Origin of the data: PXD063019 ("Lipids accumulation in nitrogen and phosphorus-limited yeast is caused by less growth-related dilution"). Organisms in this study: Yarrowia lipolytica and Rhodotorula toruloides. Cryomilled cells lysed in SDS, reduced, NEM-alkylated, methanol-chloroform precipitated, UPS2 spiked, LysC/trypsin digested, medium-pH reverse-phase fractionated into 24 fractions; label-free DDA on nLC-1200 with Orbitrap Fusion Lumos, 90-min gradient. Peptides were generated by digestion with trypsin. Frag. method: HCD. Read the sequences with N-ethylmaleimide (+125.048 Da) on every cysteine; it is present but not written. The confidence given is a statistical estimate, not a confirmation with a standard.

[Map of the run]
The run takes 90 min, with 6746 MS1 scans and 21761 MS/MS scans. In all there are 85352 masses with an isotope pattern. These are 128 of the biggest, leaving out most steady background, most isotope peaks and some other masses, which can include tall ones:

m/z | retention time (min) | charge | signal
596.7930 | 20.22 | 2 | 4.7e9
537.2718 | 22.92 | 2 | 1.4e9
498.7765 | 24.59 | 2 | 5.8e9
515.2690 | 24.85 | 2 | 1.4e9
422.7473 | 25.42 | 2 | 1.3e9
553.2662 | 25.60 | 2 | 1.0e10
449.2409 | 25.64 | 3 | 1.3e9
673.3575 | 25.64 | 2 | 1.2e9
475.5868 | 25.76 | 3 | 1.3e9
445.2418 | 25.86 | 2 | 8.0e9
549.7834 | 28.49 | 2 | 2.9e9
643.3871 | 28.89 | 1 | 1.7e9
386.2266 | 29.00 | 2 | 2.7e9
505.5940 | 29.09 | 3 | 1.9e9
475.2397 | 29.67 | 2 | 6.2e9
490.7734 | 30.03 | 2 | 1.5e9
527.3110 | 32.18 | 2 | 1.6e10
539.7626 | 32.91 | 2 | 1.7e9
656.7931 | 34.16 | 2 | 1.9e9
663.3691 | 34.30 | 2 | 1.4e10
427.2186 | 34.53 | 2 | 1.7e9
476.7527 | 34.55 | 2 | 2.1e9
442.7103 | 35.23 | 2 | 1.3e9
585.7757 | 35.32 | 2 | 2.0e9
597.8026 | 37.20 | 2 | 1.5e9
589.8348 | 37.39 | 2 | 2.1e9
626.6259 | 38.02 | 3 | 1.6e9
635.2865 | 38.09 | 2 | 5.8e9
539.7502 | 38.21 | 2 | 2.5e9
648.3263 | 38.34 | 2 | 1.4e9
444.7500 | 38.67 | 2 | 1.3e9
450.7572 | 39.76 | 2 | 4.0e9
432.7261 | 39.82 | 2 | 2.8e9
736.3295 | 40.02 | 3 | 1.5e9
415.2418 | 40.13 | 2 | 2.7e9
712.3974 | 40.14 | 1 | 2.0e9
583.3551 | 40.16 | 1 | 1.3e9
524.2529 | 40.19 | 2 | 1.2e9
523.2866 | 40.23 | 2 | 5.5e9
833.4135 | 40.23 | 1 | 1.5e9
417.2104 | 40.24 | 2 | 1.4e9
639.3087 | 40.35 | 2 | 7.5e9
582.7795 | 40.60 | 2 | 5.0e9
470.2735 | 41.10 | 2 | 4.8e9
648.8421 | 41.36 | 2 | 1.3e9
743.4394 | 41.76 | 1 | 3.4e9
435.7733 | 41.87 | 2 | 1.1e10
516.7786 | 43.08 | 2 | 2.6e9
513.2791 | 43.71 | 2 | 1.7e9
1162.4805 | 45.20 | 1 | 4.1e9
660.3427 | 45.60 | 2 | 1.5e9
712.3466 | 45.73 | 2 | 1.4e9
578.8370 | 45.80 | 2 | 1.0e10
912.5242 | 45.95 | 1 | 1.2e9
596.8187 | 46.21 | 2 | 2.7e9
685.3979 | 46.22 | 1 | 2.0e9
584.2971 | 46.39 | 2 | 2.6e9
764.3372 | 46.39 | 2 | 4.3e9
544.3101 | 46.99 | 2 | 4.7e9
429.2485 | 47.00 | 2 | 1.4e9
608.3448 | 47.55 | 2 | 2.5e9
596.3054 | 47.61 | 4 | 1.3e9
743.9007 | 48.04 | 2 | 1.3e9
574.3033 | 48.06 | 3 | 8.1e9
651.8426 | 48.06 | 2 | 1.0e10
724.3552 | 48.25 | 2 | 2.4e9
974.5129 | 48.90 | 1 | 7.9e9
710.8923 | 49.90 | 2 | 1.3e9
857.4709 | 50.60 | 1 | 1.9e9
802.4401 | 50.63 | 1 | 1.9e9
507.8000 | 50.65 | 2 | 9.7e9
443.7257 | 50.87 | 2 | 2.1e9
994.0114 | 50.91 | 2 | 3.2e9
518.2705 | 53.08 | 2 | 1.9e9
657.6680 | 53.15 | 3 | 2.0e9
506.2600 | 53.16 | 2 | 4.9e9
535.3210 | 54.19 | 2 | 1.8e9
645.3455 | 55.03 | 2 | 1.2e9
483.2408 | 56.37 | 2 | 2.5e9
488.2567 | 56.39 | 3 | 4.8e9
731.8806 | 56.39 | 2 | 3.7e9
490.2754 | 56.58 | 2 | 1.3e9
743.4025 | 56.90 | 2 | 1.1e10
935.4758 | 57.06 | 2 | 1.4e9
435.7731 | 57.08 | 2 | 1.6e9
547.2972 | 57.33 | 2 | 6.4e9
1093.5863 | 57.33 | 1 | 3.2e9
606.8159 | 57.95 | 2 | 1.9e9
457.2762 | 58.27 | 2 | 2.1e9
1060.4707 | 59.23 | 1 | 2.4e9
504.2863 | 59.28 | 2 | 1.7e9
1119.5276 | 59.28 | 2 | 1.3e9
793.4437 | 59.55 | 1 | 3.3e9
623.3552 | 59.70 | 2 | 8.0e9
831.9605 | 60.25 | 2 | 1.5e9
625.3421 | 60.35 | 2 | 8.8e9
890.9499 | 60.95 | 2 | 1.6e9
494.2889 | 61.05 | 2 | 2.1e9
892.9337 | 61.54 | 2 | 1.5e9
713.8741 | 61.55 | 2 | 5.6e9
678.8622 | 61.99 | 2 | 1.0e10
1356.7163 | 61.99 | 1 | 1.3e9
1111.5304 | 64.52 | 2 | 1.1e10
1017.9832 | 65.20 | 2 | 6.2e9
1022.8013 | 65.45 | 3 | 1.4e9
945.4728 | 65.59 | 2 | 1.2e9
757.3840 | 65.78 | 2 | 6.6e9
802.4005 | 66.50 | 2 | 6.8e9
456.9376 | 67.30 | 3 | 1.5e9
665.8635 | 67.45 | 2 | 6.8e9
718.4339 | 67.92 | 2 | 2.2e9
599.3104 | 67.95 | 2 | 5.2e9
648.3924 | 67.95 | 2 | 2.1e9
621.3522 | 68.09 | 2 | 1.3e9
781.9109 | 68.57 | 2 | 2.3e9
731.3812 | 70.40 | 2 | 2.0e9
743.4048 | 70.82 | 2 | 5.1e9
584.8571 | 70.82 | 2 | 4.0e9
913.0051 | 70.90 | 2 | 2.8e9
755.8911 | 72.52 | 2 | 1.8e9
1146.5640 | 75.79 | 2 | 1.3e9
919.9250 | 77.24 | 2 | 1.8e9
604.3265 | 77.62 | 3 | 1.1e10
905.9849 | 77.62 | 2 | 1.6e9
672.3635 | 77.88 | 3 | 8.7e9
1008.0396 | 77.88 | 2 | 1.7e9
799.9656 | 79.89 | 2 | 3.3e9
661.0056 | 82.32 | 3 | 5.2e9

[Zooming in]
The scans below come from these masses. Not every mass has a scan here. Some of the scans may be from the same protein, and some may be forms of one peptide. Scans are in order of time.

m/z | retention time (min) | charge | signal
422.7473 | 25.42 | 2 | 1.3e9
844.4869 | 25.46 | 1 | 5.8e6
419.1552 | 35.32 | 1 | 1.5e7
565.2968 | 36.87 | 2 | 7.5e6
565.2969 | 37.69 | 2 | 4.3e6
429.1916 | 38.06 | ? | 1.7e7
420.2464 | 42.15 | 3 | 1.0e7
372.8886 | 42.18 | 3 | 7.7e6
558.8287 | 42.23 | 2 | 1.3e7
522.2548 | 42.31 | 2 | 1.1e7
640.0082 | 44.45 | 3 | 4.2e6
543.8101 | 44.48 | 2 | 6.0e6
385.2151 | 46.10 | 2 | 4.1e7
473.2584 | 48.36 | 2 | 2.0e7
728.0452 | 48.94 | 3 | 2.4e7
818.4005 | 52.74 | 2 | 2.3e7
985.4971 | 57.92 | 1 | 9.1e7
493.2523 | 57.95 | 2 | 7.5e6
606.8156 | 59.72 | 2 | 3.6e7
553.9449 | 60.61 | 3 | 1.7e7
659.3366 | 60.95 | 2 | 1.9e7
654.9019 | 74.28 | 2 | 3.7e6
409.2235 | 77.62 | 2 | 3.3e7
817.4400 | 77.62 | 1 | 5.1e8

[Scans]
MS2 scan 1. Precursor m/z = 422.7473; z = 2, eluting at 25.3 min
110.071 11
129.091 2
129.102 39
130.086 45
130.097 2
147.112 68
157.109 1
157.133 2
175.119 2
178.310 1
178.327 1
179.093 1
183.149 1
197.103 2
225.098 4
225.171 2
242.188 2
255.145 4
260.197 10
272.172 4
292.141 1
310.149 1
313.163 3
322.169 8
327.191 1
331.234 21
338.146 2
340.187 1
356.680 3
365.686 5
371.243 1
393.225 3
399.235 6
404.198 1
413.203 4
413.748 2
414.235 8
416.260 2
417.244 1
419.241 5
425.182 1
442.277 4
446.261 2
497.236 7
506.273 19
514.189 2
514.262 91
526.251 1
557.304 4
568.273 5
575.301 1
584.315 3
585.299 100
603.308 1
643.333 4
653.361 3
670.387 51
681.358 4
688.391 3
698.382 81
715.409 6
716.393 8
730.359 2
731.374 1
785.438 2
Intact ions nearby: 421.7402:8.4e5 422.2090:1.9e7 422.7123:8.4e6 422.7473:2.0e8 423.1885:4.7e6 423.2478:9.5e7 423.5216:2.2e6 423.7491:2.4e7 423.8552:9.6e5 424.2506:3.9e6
Peak labels:
- y(1) +K, 147.112
- y(2) +L, 260.197
- y(3) +A, 331.234
- y(4) +D, 446.261
- y(5) +E, 575.301
- y(6) +L, 688.391
- b(3) +RLE, 399.235
- b(4) +D, 514.262
- b(5) +A, 585.299
- b(6) +L, 698.382
- y(1)-H2O, 129.102
- y(1)-NH3, 130.086
- y(2)-H2O, 242.188
- b(4)-NH3, 497.236
- b(5)-NH3, 568.273
- b(6)-NH3, 681.358
- a(3), 371.243
- a(5), 557.304
- a(6), 670.387
- precursor-NH3²⁺, 414.235
Best hit: RLEDALK (near certain)
Protein: ATP synthase subunit 5, mitochondrial (FGENESH: predicted gene_3.592, A0A0K3CCM0)

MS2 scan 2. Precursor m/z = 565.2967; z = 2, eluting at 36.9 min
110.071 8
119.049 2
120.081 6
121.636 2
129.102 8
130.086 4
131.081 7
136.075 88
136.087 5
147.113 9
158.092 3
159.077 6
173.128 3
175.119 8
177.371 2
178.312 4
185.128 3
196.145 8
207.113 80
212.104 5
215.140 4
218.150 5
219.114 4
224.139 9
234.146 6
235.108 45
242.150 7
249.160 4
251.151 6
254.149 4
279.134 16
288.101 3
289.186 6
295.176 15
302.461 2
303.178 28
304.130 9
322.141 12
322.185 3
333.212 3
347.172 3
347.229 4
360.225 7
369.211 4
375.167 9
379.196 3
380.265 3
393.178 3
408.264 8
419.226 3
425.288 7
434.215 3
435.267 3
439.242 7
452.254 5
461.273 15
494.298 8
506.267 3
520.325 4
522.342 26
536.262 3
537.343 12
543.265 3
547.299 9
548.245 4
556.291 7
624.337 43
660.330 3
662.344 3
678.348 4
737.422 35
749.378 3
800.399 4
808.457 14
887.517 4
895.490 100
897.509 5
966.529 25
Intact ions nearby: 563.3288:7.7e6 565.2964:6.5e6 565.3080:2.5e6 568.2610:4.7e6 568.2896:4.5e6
Peak labels:
- y(1) +K, 147.113
- y(2) +A, 218.150
- y(3) +A, 289.186
- y(4) +A, 360.225
- y(5) +T, 461.273
- y(6) +Y, 624.337
- y(7) +L, 737.422
- y(7)²⁺, 369.211
- y(8) +A, 808.457
- y(9) +S, 895.490
- y(10) +A, 966.529
- b(2) +YA, 235.108
- b(3) +S, 322.141
- b(4) +A, 393.178
- b(5) +L, 506.267
- y(1)-H2O, 129.102
- y(1)-NH3, 130.086
- y(9)-H2O²⁺, 439.242
- b(3)-H2O, 304.130
- b(4)-H2O, 375.167
- a(2), 207.113
- precursor-H2O²⁺, 556.291
- internal AS-CO, 131.081
- internal AS, 159.077
- internal AL, 185.128
- immonium Y, 136.075
Best hit: YASALYTAAAK (near certain)
Protein: ATP synthase subunit 5, mitochondrial (FGENESH: predicted gene_3.592, A0A0K3CCM0)

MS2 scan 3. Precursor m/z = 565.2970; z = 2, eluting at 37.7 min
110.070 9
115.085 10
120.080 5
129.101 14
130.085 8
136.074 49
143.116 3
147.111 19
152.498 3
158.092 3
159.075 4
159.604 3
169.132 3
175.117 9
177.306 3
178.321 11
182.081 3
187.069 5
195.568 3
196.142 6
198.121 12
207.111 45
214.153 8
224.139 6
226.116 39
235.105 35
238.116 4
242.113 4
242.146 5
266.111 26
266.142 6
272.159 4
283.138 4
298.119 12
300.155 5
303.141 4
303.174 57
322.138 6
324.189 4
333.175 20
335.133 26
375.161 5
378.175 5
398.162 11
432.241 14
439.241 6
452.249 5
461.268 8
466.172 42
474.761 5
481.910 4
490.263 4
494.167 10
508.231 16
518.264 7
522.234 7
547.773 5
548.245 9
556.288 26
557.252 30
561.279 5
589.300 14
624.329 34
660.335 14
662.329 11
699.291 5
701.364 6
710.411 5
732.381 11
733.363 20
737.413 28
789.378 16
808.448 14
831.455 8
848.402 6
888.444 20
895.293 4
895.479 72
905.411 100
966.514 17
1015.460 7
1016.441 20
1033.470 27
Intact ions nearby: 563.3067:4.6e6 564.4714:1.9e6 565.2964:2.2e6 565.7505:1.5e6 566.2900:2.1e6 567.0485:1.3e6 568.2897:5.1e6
Same precursor as scan 2. Shared peaks include scan 2's b(3), y(1), y(5), y(6), y(7), y(8), y(9) and y(10).
Peak labels:
- y(1) +K, 147.111
- y(5), 461.268
- y(6) +Y, 624.329
- y(7) +L, 737.413
- y(8) +A, 808.448
- y(9) +S, 895.479
- y(10) +A, 966.514
- b(2) +YA, 235.105
- b(3) +S, 322.138
- y(1)-H2O, 129.101
- y(1)-NH3, 130.085
- y(3)-NH3, 272.159
- y(9)-H2O²⁺, 439.241
- y(10)-H2O²⁺, 474.761
- b(4)-H2O, 375.161
- a(2), 207.111
- precursor-H2O²⁺, 556.288
- immonium Y, 136.074
Best hit: YASALYTAAAK (near certain)
Protein: ATP synthase subunit 5, mitochondrial (FGENESH: predicted gene_3.592, A0A0K3CCM0)

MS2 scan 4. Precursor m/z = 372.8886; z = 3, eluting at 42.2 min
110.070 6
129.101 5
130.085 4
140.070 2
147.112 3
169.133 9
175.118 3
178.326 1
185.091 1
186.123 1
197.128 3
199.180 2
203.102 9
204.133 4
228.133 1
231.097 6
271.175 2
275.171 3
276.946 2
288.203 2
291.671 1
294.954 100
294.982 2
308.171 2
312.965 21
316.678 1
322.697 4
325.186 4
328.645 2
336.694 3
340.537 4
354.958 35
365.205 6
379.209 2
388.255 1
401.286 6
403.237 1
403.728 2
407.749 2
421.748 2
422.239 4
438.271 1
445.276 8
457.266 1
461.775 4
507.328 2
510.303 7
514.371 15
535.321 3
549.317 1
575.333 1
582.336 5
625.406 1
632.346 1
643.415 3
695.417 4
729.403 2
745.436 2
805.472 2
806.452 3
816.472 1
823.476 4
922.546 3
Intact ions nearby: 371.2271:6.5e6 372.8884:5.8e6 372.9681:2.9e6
Peak labels:
- y(1) +K, 147.112
- y(2) +G, 204.133
- y(3) +A, 275.171
- y(4) +L, 388.255
- y(5) +G, 445.276
- y(6) +H, 582.336
- y(6)²⁺, 291.671
- y(7) +L, 695.417
- y(8) +Q, 823.476
- y(9) +V, 922.546
- y(9)²⁺, 461.775
- y(10)²⁺ +P, 510.303
- y(10)³⁺, 340.537
- b(4), 422.239
- b(5) +L, 535.321
- b(6)²⁺ +H, 336.694
- b(7) +G, 729.403
- b(7)²⁺, 365.205
- b(8)²⁺ +L, 421.748
- b(9)²⁺ +A, 457.266
- y(1)-H2O, 129.101
- y(1)-NH3, 130.085
- y(2)-H2O, 186.123
- y(8)-NH3, 806.452
- y(8)-NH3²⁺, 403.728
- a(5), 507.328
- internal LHG, 308.171
- internal PVQ, 325.186
- internal QLH, 379.209
- internal PVQL, 438.271
- internal PVQLH, 575.333
- internal PVQLHG, 632.346
- immonium H, 110.070
Best hit: PPVQLHGLAGK (near certain)
Protein: ATP synthase subunit 5, mitochondrial (FGENESH: predicted gene_3.592, A0A0K3CCM0)

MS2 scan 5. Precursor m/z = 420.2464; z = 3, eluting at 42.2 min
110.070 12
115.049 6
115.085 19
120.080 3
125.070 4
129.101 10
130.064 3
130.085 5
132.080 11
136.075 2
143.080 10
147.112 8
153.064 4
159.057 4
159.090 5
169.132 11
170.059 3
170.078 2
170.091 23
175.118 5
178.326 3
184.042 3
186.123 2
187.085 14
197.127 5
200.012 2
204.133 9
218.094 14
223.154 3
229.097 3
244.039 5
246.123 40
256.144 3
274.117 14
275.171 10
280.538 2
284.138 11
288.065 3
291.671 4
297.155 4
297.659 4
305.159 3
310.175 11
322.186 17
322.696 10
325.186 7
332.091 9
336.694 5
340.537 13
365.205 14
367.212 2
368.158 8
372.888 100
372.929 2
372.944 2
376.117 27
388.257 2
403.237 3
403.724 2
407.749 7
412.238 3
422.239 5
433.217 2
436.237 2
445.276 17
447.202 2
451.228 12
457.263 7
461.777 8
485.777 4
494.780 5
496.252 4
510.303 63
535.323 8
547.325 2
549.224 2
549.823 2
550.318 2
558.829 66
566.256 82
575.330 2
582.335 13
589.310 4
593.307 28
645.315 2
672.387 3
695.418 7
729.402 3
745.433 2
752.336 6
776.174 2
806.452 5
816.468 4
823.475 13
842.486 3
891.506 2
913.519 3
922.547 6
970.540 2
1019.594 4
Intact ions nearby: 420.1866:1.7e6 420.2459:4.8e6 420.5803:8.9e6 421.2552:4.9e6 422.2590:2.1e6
Compared with scan 4, this peptide measures about 142.07 Da heavier. The two peak together, so the shorter may have broken off the longer in the ion source. The peaks in common include scan 4's y(6), y(6)²⁺, y(7), y(8), y(9), y(9)²⁺, y(10)²⁺ and y(10)³⁺. Moved by the same mass, divided by the ion's charge: that scan's b(7)²⁺ to 436.237 (b(9)²⁺ here).
Peak labels:
- y(1) +K, 147.112
- y(2) +G, 204.133
- y(3) +A, 275.171
- y(4) +L, 388.257
- y(5) +G, 445.276
- y(6) +H, 582.335
- y(6)²⁺, 291.671
- y(7) +L, 695.418
- y(8) +Q, 823.475
- y(8)²⁺, 412.238
- y(9) +V, 922.547
- y(9)²⁺, 461.777
- y(10) +P, 1019.594
- y(10)²⁺, 510.303
- y(10)³⁺, 340.537
- y(11)²⁺ +P, 558.829
- y(11)³⁺, 372.888
- b(2) +AA, 143.080
- b(9)²⁺, 436.237
- y(1)-H2O, 129.101
- y(1)-NH3, 130.085
- y(2)-H2O, 186.123
- y(8)-NH3, 806.452
- y(8)-NH3²⁺, 403.724
- y(11)-NH3²⁺, 550.318
- b(2)-H2O, 125.070
- a(2), 115.085
- internal PVQ, 325.186
- internal PPVQ, 422.239
- internal PPVQL, 535.323
- internal PVQLH, 575.330
- immonium H, 110.070
Best hit: AAPPVQLHGLAGK (near certain)
Protein: ATP synthase subunit 5, mitochondrial (FGENESH: predicted gene_3.592, A0A0K3CCM0)

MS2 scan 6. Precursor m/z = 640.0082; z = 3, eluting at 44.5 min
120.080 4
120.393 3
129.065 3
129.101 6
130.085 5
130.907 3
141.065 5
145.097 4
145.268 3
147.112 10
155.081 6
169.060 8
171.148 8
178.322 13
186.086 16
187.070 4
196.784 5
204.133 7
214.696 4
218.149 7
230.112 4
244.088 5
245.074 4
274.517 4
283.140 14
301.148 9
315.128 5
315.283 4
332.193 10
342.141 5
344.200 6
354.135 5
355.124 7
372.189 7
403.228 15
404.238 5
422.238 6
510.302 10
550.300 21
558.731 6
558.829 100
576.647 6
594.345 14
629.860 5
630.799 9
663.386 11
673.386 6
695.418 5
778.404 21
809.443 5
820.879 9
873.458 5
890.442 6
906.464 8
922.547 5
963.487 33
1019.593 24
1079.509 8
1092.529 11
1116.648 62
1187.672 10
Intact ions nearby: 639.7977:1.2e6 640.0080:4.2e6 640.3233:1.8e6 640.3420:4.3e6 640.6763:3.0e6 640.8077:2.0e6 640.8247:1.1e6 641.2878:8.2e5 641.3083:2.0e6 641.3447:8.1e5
Compared with scan 5, the neutral mass is about 659.29 Da heavier. Shared peaks include that scan's y(1), y(2), y(7), y(9), y(10), y(10)²⁺ and y(11)²⁺.
Peak labels:
- y(1) +K, 147.112
- y(2) +G, 204.133
- y(7), 695.418
- y(9) +VQ, 922.547
- y(10) +P, 1019.593
- y(10)²⁺, 510.302
- y(11) +P, 1116.648
- y(11)²⁺, 558.829
- y(12) +A, 1187.672
- y(12)²⁺, 594.345
- y(13)²⁺ +A, 629.860
- y(14)²⁺ +S, 673.386
- y(17)²⁺ +ASN, 809.443
- y(18)²⁺ +Q, 873.458
- b(3) +ATQ, 301.148
- b(4) +A, 372.189
- y(1)-H2O, 129.101
- y(1)-NH3, 130.085
- b(2)-H2O, 155.081
- b(3)-H2O, 283.140
- a(2), 145.097
- internal AG, 129.065
- internal TQ, 230.112
- internal PPVQ, 422.238
Best hit: ATQASNSAAPPVQLHGLAGK (near certain)
Protein: ATP synthase subunit 5, mitochondrial (FGENESH: predicted gene_3.592, A0A0K3CCM0)

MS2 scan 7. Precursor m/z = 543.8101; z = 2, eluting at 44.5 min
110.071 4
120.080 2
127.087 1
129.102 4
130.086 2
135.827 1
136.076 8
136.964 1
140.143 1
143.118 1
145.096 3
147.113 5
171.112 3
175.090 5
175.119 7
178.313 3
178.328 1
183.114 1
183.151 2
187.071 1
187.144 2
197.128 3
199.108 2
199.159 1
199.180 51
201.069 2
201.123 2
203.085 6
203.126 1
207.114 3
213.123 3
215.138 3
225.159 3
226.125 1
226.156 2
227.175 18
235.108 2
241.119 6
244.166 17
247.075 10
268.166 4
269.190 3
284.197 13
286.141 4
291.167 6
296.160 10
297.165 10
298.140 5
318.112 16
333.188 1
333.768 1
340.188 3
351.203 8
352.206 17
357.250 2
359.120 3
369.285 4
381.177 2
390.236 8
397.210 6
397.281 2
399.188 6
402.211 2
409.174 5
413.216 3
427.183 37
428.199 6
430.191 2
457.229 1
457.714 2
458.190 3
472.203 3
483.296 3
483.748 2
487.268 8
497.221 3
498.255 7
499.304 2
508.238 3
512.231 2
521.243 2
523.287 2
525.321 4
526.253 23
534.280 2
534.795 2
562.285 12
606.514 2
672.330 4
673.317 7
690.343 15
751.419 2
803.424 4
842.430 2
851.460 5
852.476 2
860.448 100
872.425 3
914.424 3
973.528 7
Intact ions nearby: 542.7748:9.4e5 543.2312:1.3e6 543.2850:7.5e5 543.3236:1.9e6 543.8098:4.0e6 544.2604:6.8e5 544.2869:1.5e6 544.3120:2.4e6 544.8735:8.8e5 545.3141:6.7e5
Peak labels:
- y(1) +K, 147.113
- y(3) +GS, 291.167
- y(4) +V, 390.236
- y(6) +GD, 562.285
- y(7) +Q, 690.343
- y(8) +L, 803.424
- y(8)²⁺, 402.211
- y(9) +G, 860.448
- y(10) +I, 973.528
- y(10)²⁺, 487.268
- b(2) +II, 227.175
- b(3) +G, 284.197
- b(4) +L, 397.281
- y(1)-H2O, 129.102
- y(1)-NH3, 130.086
- y(7)-H2O, 672.330
- y(7)-NH3, 673.317
- y(9)-H2O, 842.430
- a(2), 199.180
- a(4), 369.285
- internal IG-CO, 143.118
- internal IG, 171.112
Best hit: IIGLQGDVGSK (near certain)
Protein: FGENESH: predicted gene_9.504 protein (FGENESH: predicted gene_9.504, A0A0K3CKU4)

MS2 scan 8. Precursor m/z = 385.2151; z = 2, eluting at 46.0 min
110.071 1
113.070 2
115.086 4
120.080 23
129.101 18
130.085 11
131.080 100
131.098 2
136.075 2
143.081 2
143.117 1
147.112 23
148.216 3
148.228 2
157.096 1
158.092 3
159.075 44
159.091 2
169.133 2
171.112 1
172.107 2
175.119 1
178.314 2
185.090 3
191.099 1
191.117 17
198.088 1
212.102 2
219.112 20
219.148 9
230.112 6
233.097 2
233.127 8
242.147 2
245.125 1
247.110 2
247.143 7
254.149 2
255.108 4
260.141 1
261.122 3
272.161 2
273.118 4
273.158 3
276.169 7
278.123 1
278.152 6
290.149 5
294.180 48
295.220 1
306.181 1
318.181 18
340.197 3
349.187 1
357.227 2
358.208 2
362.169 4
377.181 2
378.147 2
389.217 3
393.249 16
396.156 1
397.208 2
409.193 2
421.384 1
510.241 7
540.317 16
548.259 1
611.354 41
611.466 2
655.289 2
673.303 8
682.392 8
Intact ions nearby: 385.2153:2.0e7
Peak labels: none made
Best hit: no peptide assigned

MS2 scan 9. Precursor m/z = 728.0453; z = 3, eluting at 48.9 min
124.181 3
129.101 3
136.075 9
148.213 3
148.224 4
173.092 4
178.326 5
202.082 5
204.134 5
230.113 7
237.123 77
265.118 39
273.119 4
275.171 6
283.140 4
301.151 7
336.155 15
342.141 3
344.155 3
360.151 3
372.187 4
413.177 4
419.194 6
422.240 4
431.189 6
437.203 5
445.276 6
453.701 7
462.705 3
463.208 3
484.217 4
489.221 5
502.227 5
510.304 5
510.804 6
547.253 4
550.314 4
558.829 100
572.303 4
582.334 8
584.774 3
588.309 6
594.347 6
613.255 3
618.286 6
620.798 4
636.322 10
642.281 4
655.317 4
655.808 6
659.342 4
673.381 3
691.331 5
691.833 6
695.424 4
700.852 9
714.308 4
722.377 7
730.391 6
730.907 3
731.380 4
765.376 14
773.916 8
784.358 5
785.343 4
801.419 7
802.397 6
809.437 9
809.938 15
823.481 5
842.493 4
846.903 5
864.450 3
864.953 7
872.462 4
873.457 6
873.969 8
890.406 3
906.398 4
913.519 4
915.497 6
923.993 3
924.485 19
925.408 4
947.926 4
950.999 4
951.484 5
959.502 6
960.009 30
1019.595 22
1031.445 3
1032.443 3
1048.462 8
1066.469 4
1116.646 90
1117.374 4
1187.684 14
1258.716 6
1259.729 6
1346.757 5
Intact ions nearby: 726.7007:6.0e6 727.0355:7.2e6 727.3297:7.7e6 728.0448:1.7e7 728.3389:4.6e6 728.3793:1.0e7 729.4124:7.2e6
Compared with scan 6, this peptide measures about 264.11 Da heavier. The peaks in common include that scan's y(10)²⁺, y(11), y(11)²⁺, y(12), y(12)²⁺, y(14)²⁺, y(17)²⁺ and y(18)²⁺.
Peak labels:
- y(2) +GK, 204.134
- y(3) +A, 275.171
- y(5) +GL, 445.276
- y(6) +H, 582.334
- y(7) +L, 695.424
- y(8) +Q, 823.481
- y(10) +PV, 1019.595
- y(10)²⁺, 510.304
- y(11) +P, 1116.646
- y(11)²⁺, 558.829
- y(12) +A, 1187.684
- y(12)²⁺, 594.347
- y(13) +A, 1258.716
- y(14)²⁺ +S, 673.381
- y(15)²⁺ +N, 730.391
- y(16)²⁺ +S, 773.916
- y(17)²⁺ +A, 809.437
- y(18)²⁺ +Q, 873.457
- y(19)²⁺ +T, 923.993
- y(20)²⁺ +A, 959.502
- b(2) +TY, 265.118
- b(3) +A, 336.155
- b(4) +T, 437.203
- b(11), 1066.469
- y(1)-H2O, 129.101
- y(11)-NH3²⁺, 550.314
- y(18)-H2O²⁺, 864.450
- y(18)-NH3²⁺, 864.953
- y(20)-NH3²⁺, 950.999
- b(4)-H2O, 419.194
- b(5)-H2O, 547.253
- b(6)-H2O, 618.286
- b(9)-H2O, 906.398
- b(11)-H2O, 1048.462
- a(2), 237.123
- precursor-NH3³⁺, 722.377
- internal AT, 173.092
- internal SN, 202.082
- internal TQ, 230.113
- internal ASN, 273.119
- internal ATQ-H2O, 283.140
- internal ATQ, 301.151
- internal NSAA, 344.155
- internal ASNS, 360.151
- internal ATQA, 372.187
- internal PPVQ, 422.240
- immonium Y, 136.075
- y(10)²⁺ 13C, 510.804
- y(17)²⁺ 13C, 809.938
- y(13) 13C, 1259.729
Best hit: TYATQASNSAAPPVQLHGLAGK (near certain)
Protein: ATP synthase subunit 5, mitochondrial (FGENESH: predicted gene_3.592, A0A0K3CCM0)
Further peaks fit a co-eluting peptide: SSRPPAGEADQAAAAAAAAEAAAR/3 at m/z 727.69, with y(6) 588.309, y(7) 659.342, y(9) 801.419, y(10) 872.462

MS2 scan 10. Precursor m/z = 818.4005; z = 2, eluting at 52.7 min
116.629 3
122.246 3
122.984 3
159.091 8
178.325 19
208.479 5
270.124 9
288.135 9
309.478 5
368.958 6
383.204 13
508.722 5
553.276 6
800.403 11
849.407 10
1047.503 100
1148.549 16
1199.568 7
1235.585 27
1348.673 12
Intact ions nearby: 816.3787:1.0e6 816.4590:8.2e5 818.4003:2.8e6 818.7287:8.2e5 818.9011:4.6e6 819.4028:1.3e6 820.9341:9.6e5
Peak labels:
- y(9), 849.407
- y(11) +PT, 1047.503
- y(12) +T, 1148.549
- y(13) +S, 1235.585
- y(14) +L, 1348.673
- b(2) +WT, 288.135
- b(2)-H2O, 270.124
- b(3)-H2O, 383.204
- immonium W, 159.091
Best hit: WTLSTPTSVSGGSAER (very likely)
Protein: Protein kinase domain-containing protein (AAT19DRAFT_15922, A0A2T0A573)

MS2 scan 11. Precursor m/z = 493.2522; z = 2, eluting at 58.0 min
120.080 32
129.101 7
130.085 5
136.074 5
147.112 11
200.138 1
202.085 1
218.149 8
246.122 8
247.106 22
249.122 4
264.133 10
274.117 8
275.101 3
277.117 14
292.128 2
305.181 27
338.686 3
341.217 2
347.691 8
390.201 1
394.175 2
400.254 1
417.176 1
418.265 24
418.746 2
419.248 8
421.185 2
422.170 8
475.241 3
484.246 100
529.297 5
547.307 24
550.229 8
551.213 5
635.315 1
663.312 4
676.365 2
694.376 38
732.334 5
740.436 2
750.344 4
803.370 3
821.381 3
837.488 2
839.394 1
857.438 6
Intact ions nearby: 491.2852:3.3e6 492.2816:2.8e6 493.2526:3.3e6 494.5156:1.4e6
Peak labels:
- y(1) +K, 147.112
- y(2) +A, 218.149
- y(3) +S, 305.181
- y(4) +I, 418.265
- y(5) +E, 547.307
- y(6) +F, 694.376
- y(6)²⁺, 347.691
- y(7) +Y, 857.438
- b(2) +QY, 292.128
- b(7), 839.394
- y(1)-H2O, 129.101
- y(1)-NH3, 130.085
- y(2)-H2O, 200.138
- y(4)-H2O, 400.254
- y(5)-H2O, 529.297
- y(6)-H2O, 676.365
- y(6)-H2O²⁺, 338.686
- b(2)-H2O, 274.117
- b(2)-NH3, 275.101
- b(3)-H2O, 421.185
- b(3)-NH3, 422.170
- b(4)-H2O, 550.229
- b(4)-NH3, 551.213
- b(5)-H2O, 663.312
- b(6)-H2O, 750.344
- b(7)-H2O, 821.381
- a(2), 264.133
- precursor-H2O²⁺, 484.246
- internal FE-CO, 249.122
- internal FE, 277.117
- internal FEI, 390.201
- immonium F, 120.080
- immonium Y, 136.074
Best hit: QYFEISAK (near certain)
Protein: GTP-binding nuclear protein (AAT19DRAFT_8534, A0A061AIQ2)

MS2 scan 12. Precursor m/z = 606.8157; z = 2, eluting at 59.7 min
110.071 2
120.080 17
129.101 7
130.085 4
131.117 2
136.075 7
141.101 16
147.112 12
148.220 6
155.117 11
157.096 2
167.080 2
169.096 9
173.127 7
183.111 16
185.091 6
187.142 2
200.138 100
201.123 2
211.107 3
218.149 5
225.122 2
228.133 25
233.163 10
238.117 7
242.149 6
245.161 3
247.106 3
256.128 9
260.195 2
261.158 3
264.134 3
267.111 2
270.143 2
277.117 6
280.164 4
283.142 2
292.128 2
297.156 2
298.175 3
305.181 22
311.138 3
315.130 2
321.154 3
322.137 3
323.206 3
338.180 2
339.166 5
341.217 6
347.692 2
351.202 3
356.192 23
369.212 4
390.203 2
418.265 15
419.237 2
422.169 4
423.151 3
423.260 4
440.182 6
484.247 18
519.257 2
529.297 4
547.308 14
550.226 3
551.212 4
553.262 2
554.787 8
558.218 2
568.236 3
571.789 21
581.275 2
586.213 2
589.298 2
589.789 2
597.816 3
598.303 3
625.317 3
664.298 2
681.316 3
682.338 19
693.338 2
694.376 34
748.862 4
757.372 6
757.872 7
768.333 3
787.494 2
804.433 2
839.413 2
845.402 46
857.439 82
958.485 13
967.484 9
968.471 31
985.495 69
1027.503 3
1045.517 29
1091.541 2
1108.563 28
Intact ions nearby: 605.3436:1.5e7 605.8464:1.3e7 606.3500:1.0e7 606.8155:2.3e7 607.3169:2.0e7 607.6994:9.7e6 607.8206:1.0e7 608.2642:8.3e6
Relative to scan 11, the neutral mass is about 227.13 Da heavier. Recurring here: scan 11's y(1), y(2), y(3), y(4), y(5), y(6), y(6)²⁺ and y(7). Moved by the same mass: that scan's b(2) to 519.257 (b(4) here).
Peak labels:
- y(1) +K, 147.112
- y(2) +A, 218.149
- y(3) +S, 305.181
- y(4) +I, 418.265
- y(5) +E, 547.308
- y(6) +F, 694.376
- y(6)²⁺, 347.692
- y(7) +Y, 857.439
- y(8) +Q, 985.495
- b(2) +NL, 228.133
- b(3) +Q, 356.192
- b(4) +Y, 519.257
- y(1)-H2O, 129.101
- y(1)-NH3, 130.085
- y(2)-NH3, 201.123
- y(5)-H2O, 529.297
- y(8)-H2O, 967.484
- y(8)-NH3, 968.471
- y(8)-H2O²⁺, 484.247
- b(2)-NH3, 211.107
- b(3)-H2O, 338.180
- b(3)-NH3, 339.166
- a(2), 200.138
- precursor-H2O²⁺, 597.816
- precursor-NH3²⁺, 598.303
- internal LQ, 242.149
- internal QY-CO, 264.134
- internal FE, 277.117
- internal YF-CO, 283.142
- internal QY, 292.128
- internal YF, 311.138
- internal FEI, 390.203
- internal YFE-H2O, 422.169
- internal YFE, 440.182
- internal YFEI, 553.262
- internal QYFE, 568.236
- immonium F, 120.080
- immonium Y, 136.075
Best hit: NLQYFEISAK (near certain)
Protein: GTP-binding nuclear protein (AAT19DRAFT_8534, A0A061AIQ2)

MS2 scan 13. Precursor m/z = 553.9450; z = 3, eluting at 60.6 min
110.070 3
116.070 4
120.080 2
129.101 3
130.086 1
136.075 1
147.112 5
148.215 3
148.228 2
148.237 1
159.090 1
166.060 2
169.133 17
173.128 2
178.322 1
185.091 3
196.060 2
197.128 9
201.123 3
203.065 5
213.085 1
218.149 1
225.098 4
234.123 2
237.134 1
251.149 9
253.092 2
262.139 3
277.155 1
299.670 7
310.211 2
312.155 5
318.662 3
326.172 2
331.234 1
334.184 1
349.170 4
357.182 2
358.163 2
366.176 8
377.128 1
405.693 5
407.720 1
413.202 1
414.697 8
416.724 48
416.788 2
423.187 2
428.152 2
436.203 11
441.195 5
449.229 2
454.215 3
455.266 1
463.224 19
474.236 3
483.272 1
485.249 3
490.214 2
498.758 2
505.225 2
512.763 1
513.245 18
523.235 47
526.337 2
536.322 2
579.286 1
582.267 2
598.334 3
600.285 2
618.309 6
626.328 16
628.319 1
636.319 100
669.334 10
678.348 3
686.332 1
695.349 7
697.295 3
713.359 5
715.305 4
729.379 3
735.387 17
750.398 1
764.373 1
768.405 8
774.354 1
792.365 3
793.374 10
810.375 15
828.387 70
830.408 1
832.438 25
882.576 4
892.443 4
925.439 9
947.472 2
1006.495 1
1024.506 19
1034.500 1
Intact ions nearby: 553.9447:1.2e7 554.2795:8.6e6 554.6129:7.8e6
Peak labels:
- y(1) +K, 147.112
- y(2) +D, 262.139
- y(3) +S, 349.170
- y(4) +S, 436.203
- y(5) +S, 523.235
- y(6) +L, 636.319
- y(6)²⁺, 318.662
- y(7) +V, 735.387
- y(8) +P, 832.438
- y(8)²⁺, 416.724
- y(9) +N[+0.9840], 947.472
- y(9)²⁺, 474.236
- y(10) +S, 1034.500
- b(2) +IH, 251.149
- b(3) +D, 366.176
- b(4) +F, 513.245
- b(5) +L, 626.328
- b(6) +S, 713.359
- b(6)²⁺, 357.182
- b(7) +N[+0.9840], 828.387
- b(7)²⁺, 414.697
- b(8) +P, 925.439
- b(8)²⁺, 463.224
- b(9) +V, 1024.506
- b(9)²⁺, 512.763
- y(1)-H2O, 129.101
- y(1)-NH3, 130.086
- y(5)-H2O, 505.225
- y(6)-H2O, 618.309
- y(8)-H2O²⁺, 407.720
- b(6)-H2O, 695.349
- b(7)-H2O, 810.375
- b(7)-H2O²⁺, 405.693
- b(8)-H2O²⁺, 454.215
- b(9)-H2O, 1006.495
- a(4), 485.249
- a(5), 598.334
- precursor²⁺, 830.408
- internal PV-CO, 169.133
- internal LS-CO, 173.128
- internal N[+0.9840]P-CO, 185.091
- internal PV, 197.128
- internal LS, 201.123
- internal SN[+0.9840], 203.065
- internal N[+0.9840]P, 213.085
- internal HD-CO, 225.098
- internal HD, 253.092
- internal PVL, 310.211
- internal N[+0.9840]PV, 312.155
- internal SSSD, 377.128
- internal LSN[+0.9840]P, 413.202
- immonium H, 110.070
- immonium F, 120.080
Best hit: IHDFLSN[+0.9840]PVLSSSDK (near certain)
Protein: ATP synthase subunit 5, mitochondrial (FGENESH: predicted gene_3.592, A0A0K3CCM0)

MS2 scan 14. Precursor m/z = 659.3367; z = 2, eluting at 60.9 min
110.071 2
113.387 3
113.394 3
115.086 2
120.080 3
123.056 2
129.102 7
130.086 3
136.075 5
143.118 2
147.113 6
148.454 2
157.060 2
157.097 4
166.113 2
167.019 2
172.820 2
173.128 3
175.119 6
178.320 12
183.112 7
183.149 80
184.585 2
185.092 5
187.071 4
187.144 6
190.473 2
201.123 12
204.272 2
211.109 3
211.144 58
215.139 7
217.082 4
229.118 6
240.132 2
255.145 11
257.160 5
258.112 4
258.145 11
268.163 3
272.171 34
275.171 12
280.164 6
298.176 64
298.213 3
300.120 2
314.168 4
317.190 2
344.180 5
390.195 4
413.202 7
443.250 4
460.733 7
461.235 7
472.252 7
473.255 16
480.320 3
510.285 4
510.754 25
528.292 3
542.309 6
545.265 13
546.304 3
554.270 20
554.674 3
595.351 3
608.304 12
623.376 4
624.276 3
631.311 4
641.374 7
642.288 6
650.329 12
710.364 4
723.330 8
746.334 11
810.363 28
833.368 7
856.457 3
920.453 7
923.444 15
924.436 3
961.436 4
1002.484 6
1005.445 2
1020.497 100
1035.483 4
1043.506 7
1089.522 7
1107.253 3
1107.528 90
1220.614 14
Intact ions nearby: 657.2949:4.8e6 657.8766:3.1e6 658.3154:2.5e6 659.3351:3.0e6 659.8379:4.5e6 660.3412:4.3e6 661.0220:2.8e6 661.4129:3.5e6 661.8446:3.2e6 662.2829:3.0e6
Peak labels:
- y(1) +K, 147.113
- y(2) +Q, 275.171
- y(3) +D, 390.195
- y(4) +A, 461.235
- y(5) +F, 608.304
- y(6) +D, 723.330
- y(7) +S, 810.363
- y(8) +L, 923.444
- y(9) +P, 1020.497
- y(9)²⁺, 510.754
- y(10) +S, 1107.528
- y(10)²⁺, 554.270
- y(11) +L, 1220.614
- b(2) +PL, 211.144
- b(3) +S, 298.176
- b(10), 1043.506
- y(1)-H2O, 129.102
- y(1)-NH3, 130.086
- y(2)-H2O, 257.160
- y(2)-NH3, 258.145
- y(9)-H2O, 1002.484
- y(10)-H2O, 1089.522
- y(10)-H2O²⁺, 545.265
- b(3)-H2O, 280.164
- a(2), 183.149
- precursor-H2O²⁺, 650.329
- internal SP-CO, 157.097
- internal LS-CO, 173.128
- internal LS-H2O, 183.112
- internal SP, 185.092
- internal AD, 187.071
- internal LS, 201.123
- internal PLSD, 413.202
- internal PLSDFA, 631.311
- immonium F, 120.080
Best hit: PLSPLSDFADQK (near certain)
Protein: phosphoserine transaminase (FGENESH: predicted gene_7.280, A0A0K3CE89)

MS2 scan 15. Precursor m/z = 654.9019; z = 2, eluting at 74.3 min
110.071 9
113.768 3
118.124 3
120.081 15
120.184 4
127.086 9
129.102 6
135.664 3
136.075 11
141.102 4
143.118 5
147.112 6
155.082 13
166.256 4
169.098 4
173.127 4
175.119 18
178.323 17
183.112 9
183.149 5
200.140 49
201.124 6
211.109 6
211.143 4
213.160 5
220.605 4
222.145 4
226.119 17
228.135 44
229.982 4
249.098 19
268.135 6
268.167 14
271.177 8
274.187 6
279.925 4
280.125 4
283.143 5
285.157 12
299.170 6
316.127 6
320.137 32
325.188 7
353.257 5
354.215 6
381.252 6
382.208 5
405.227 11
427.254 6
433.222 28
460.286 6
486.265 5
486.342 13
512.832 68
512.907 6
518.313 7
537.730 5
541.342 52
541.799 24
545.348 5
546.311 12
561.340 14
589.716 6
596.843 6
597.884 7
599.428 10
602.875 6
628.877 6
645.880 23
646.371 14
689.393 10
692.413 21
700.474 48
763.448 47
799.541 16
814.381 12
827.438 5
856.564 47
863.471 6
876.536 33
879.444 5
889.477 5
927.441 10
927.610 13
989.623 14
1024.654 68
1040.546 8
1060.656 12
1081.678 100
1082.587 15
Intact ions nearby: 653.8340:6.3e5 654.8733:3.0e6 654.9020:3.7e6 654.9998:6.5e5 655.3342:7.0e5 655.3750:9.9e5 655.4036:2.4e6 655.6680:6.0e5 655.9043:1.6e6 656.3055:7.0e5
Peak labels:
- y(1) +R, 175.119
- y(2) +V, 274.187
- y(4) +VI, 486.342
- y(5) +L, 599.428
- y(6) +T, 700.474
- y(7) +V, 799.541
- y(8) +G, 856.564
- y(9) +A, 927.610
- y(10) +P, 1024.654
- y(10)²⁺, 512.832
- y(11) +G, 1081.678
- y(11)²⁺, 541.342
- y(12)²⁺ +L, 597.884
- b(2) +NL, 228.135
- b(3) +G, 285.157
- b(4) +P, 382.208
- b(2)-NH3, 211.109
- a(2), 200.140
- a(4), 354.215
- internal GP-CO, 127.086
- internal PA-CO, 141.102
- internal GP, 155.082
- internal PA, 169.098
- internal VT-CO, 173.127
- internal VT-H2O, 183.112
- internal VT, 201.124
- internal LV, 213.160
- internal GPA, 226.119
- internal LGP, 268.167
- internal GPAG, 283.143
- internal PAGV, 325.188
Best hit: NLGPAGVTLVIVR (near certain)
Protein: phosphoserine transaminase (FGENESH: predicted gene_7.280, A0A0K3CE89)

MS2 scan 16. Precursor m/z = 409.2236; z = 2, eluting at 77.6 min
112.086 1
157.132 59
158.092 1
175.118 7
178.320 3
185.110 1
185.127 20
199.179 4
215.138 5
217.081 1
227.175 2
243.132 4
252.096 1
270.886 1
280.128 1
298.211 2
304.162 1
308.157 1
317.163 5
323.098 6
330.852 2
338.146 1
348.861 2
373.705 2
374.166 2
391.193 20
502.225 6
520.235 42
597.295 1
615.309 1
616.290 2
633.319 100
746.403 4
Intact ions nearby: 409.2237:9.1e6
Peak labels:
- y(1) +R, 175.118
- y(3) +DT, 391.193
- y(4) +E, 520.235
- y(5) +L, 633.319
- y(5)²⁺, 317.163
- y(6) +I, 746.403
- y(6)²⁺, 373.705
- b(2) +AI, 185.127
- b(3) +L, 298.211
- y(1)-NH3, 158.092
- y(3)-NH3, 374.166
- y(4)-H2O, 502.225
- y(5)-H2O, 615.309
- y(5)-NH3, 616.290
- y(5)-H2O²⁺, 308.157
- a(2), 157.132
- internal IL-CO, 199.179
- internal LE-CO, 215.138
- internal DT, 217.081
- internal IL, 227.175
- internal LE, 243.132
- immonium R-NH3, 112.086
Best hit: AILEDTR (near certain)
Protein: Proteophosphoglycan ppg4 (Rt10032_c16g5723, A0A511KPB8)

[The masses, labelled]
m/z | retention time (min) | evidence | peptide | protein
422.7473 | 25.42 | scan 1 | RLEDALK | ATP synthase subunit 5, mitochondrial (A0A0K3CCM0)
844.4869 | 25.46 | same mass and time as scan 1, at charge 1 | RLEDALK | ATP synthase subunit 5, mitochondrial (A0A0K3CCM0)
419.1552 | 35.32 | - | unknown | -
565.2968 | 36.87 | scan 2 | YASALYTAAAK | ATP synthase subunit 5, mitochondrial (A0A0K3CCM0)
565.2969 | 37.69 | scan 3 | YASALYTAAAK | ATP synthase subunit 5, mitochondrial (A0A0K3CCM0)
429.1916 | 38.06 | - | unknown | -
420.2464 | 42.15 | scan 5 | AAPPVQLHGLAGK | ATP synthase subunit 5, mitochondrial (A0A0K3CCM0)
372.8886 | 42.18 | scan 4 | PPVQLHGLAGK | ATP synthase subunit 5, mitochondrial (A0A0K3CCM0)
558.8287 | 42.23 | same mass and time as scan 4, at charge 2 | PPVQLHGLAGK | ATP synthase subunit 5, mitochondrial (A0A0K3CCM0)
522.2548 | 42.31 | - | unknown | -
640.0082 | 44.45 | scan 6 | ATQASNSAAPPVQLHGLAGK | ATP synthase subunit 5, mitochondrial (A0A0K3CCM0)
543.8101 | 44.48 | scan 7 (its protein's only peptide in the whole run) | IIGLQGDVGSK | FGENESH: predicted gene_9.504 protein (A0A0K3CKU4) (rests on one peptide)
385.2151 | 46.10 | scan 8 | unknown | -
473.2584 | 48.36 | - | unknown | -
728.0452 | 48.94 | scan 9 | TYATQASNSAAPPVQLHGLAGK | ATP synthase subunit 5, mitochondrial (A0A0K3CCM0)
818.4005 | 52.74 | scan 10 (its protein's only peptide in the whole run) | WTLSTPTSVSGGSAER | Protein kinase domain-containing protein (A0A2T0A573) (rests on one peptide)
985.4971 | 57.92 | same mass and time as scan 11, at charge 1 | QYFEISAK | GTP-binding nuclear protein (A0A061AIQ2)
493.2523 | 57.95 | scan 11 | QYFEISAK | GTP-binding nuclear protein (A0A061AIQ2)
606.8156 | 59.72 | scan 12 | NLQYFEISAK | GTP-binding nuclear protein (A0A061AIQ2)
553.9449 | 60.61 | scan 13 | IHDFLSN[+0.9840]PVLSSSDK | ATP synthase subunit 5, mitochondrial (A0A0K3CCM0)
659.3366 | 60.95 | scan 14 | PLSPLSDFADQK | phosphoserine transaminase (A0A0K3CE89)
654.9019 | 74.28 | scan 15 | NLGPAGVTLVIVR | phosphoserine transaminase (A0A0K3CE89)
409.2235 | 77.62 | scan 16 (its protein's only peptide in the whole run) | AILEDTR | Proteophosphoglycan ppg4 (A0A511KPB8) (rests on one peptide)
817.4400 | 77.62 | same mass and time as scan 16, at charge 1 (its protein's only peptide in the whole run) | AILEDTR | Proteophosphoglycan ppg4 (A0A511KPB8) (rests on one peptide)

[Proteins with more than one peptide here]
- Scans 1, 2, 3, 4, 5, 6, 9 and 13: 7 peptides of ATP synthase subunit 5, mitochondrial (FGENESH: predicted gene_3.592, A0A0K3CCM0). These scans cover residues 12-44, 68-82 and 153-159 of its 212 residues.
- Scans 11 and 12: 2 peptides of GTP-binding nuclear protein (AAT19DRAFT_8534, A0A061AIQ2). These scans cover residues 143-152 of its 217 residues.
- Scans 14 and 15: 2 peptides of phosphoserine transaminase (FGENESH: predicted gene_7.280, A0A0K3CE89). These scans cover residues 238-250 and 317-328 of its 420 residues.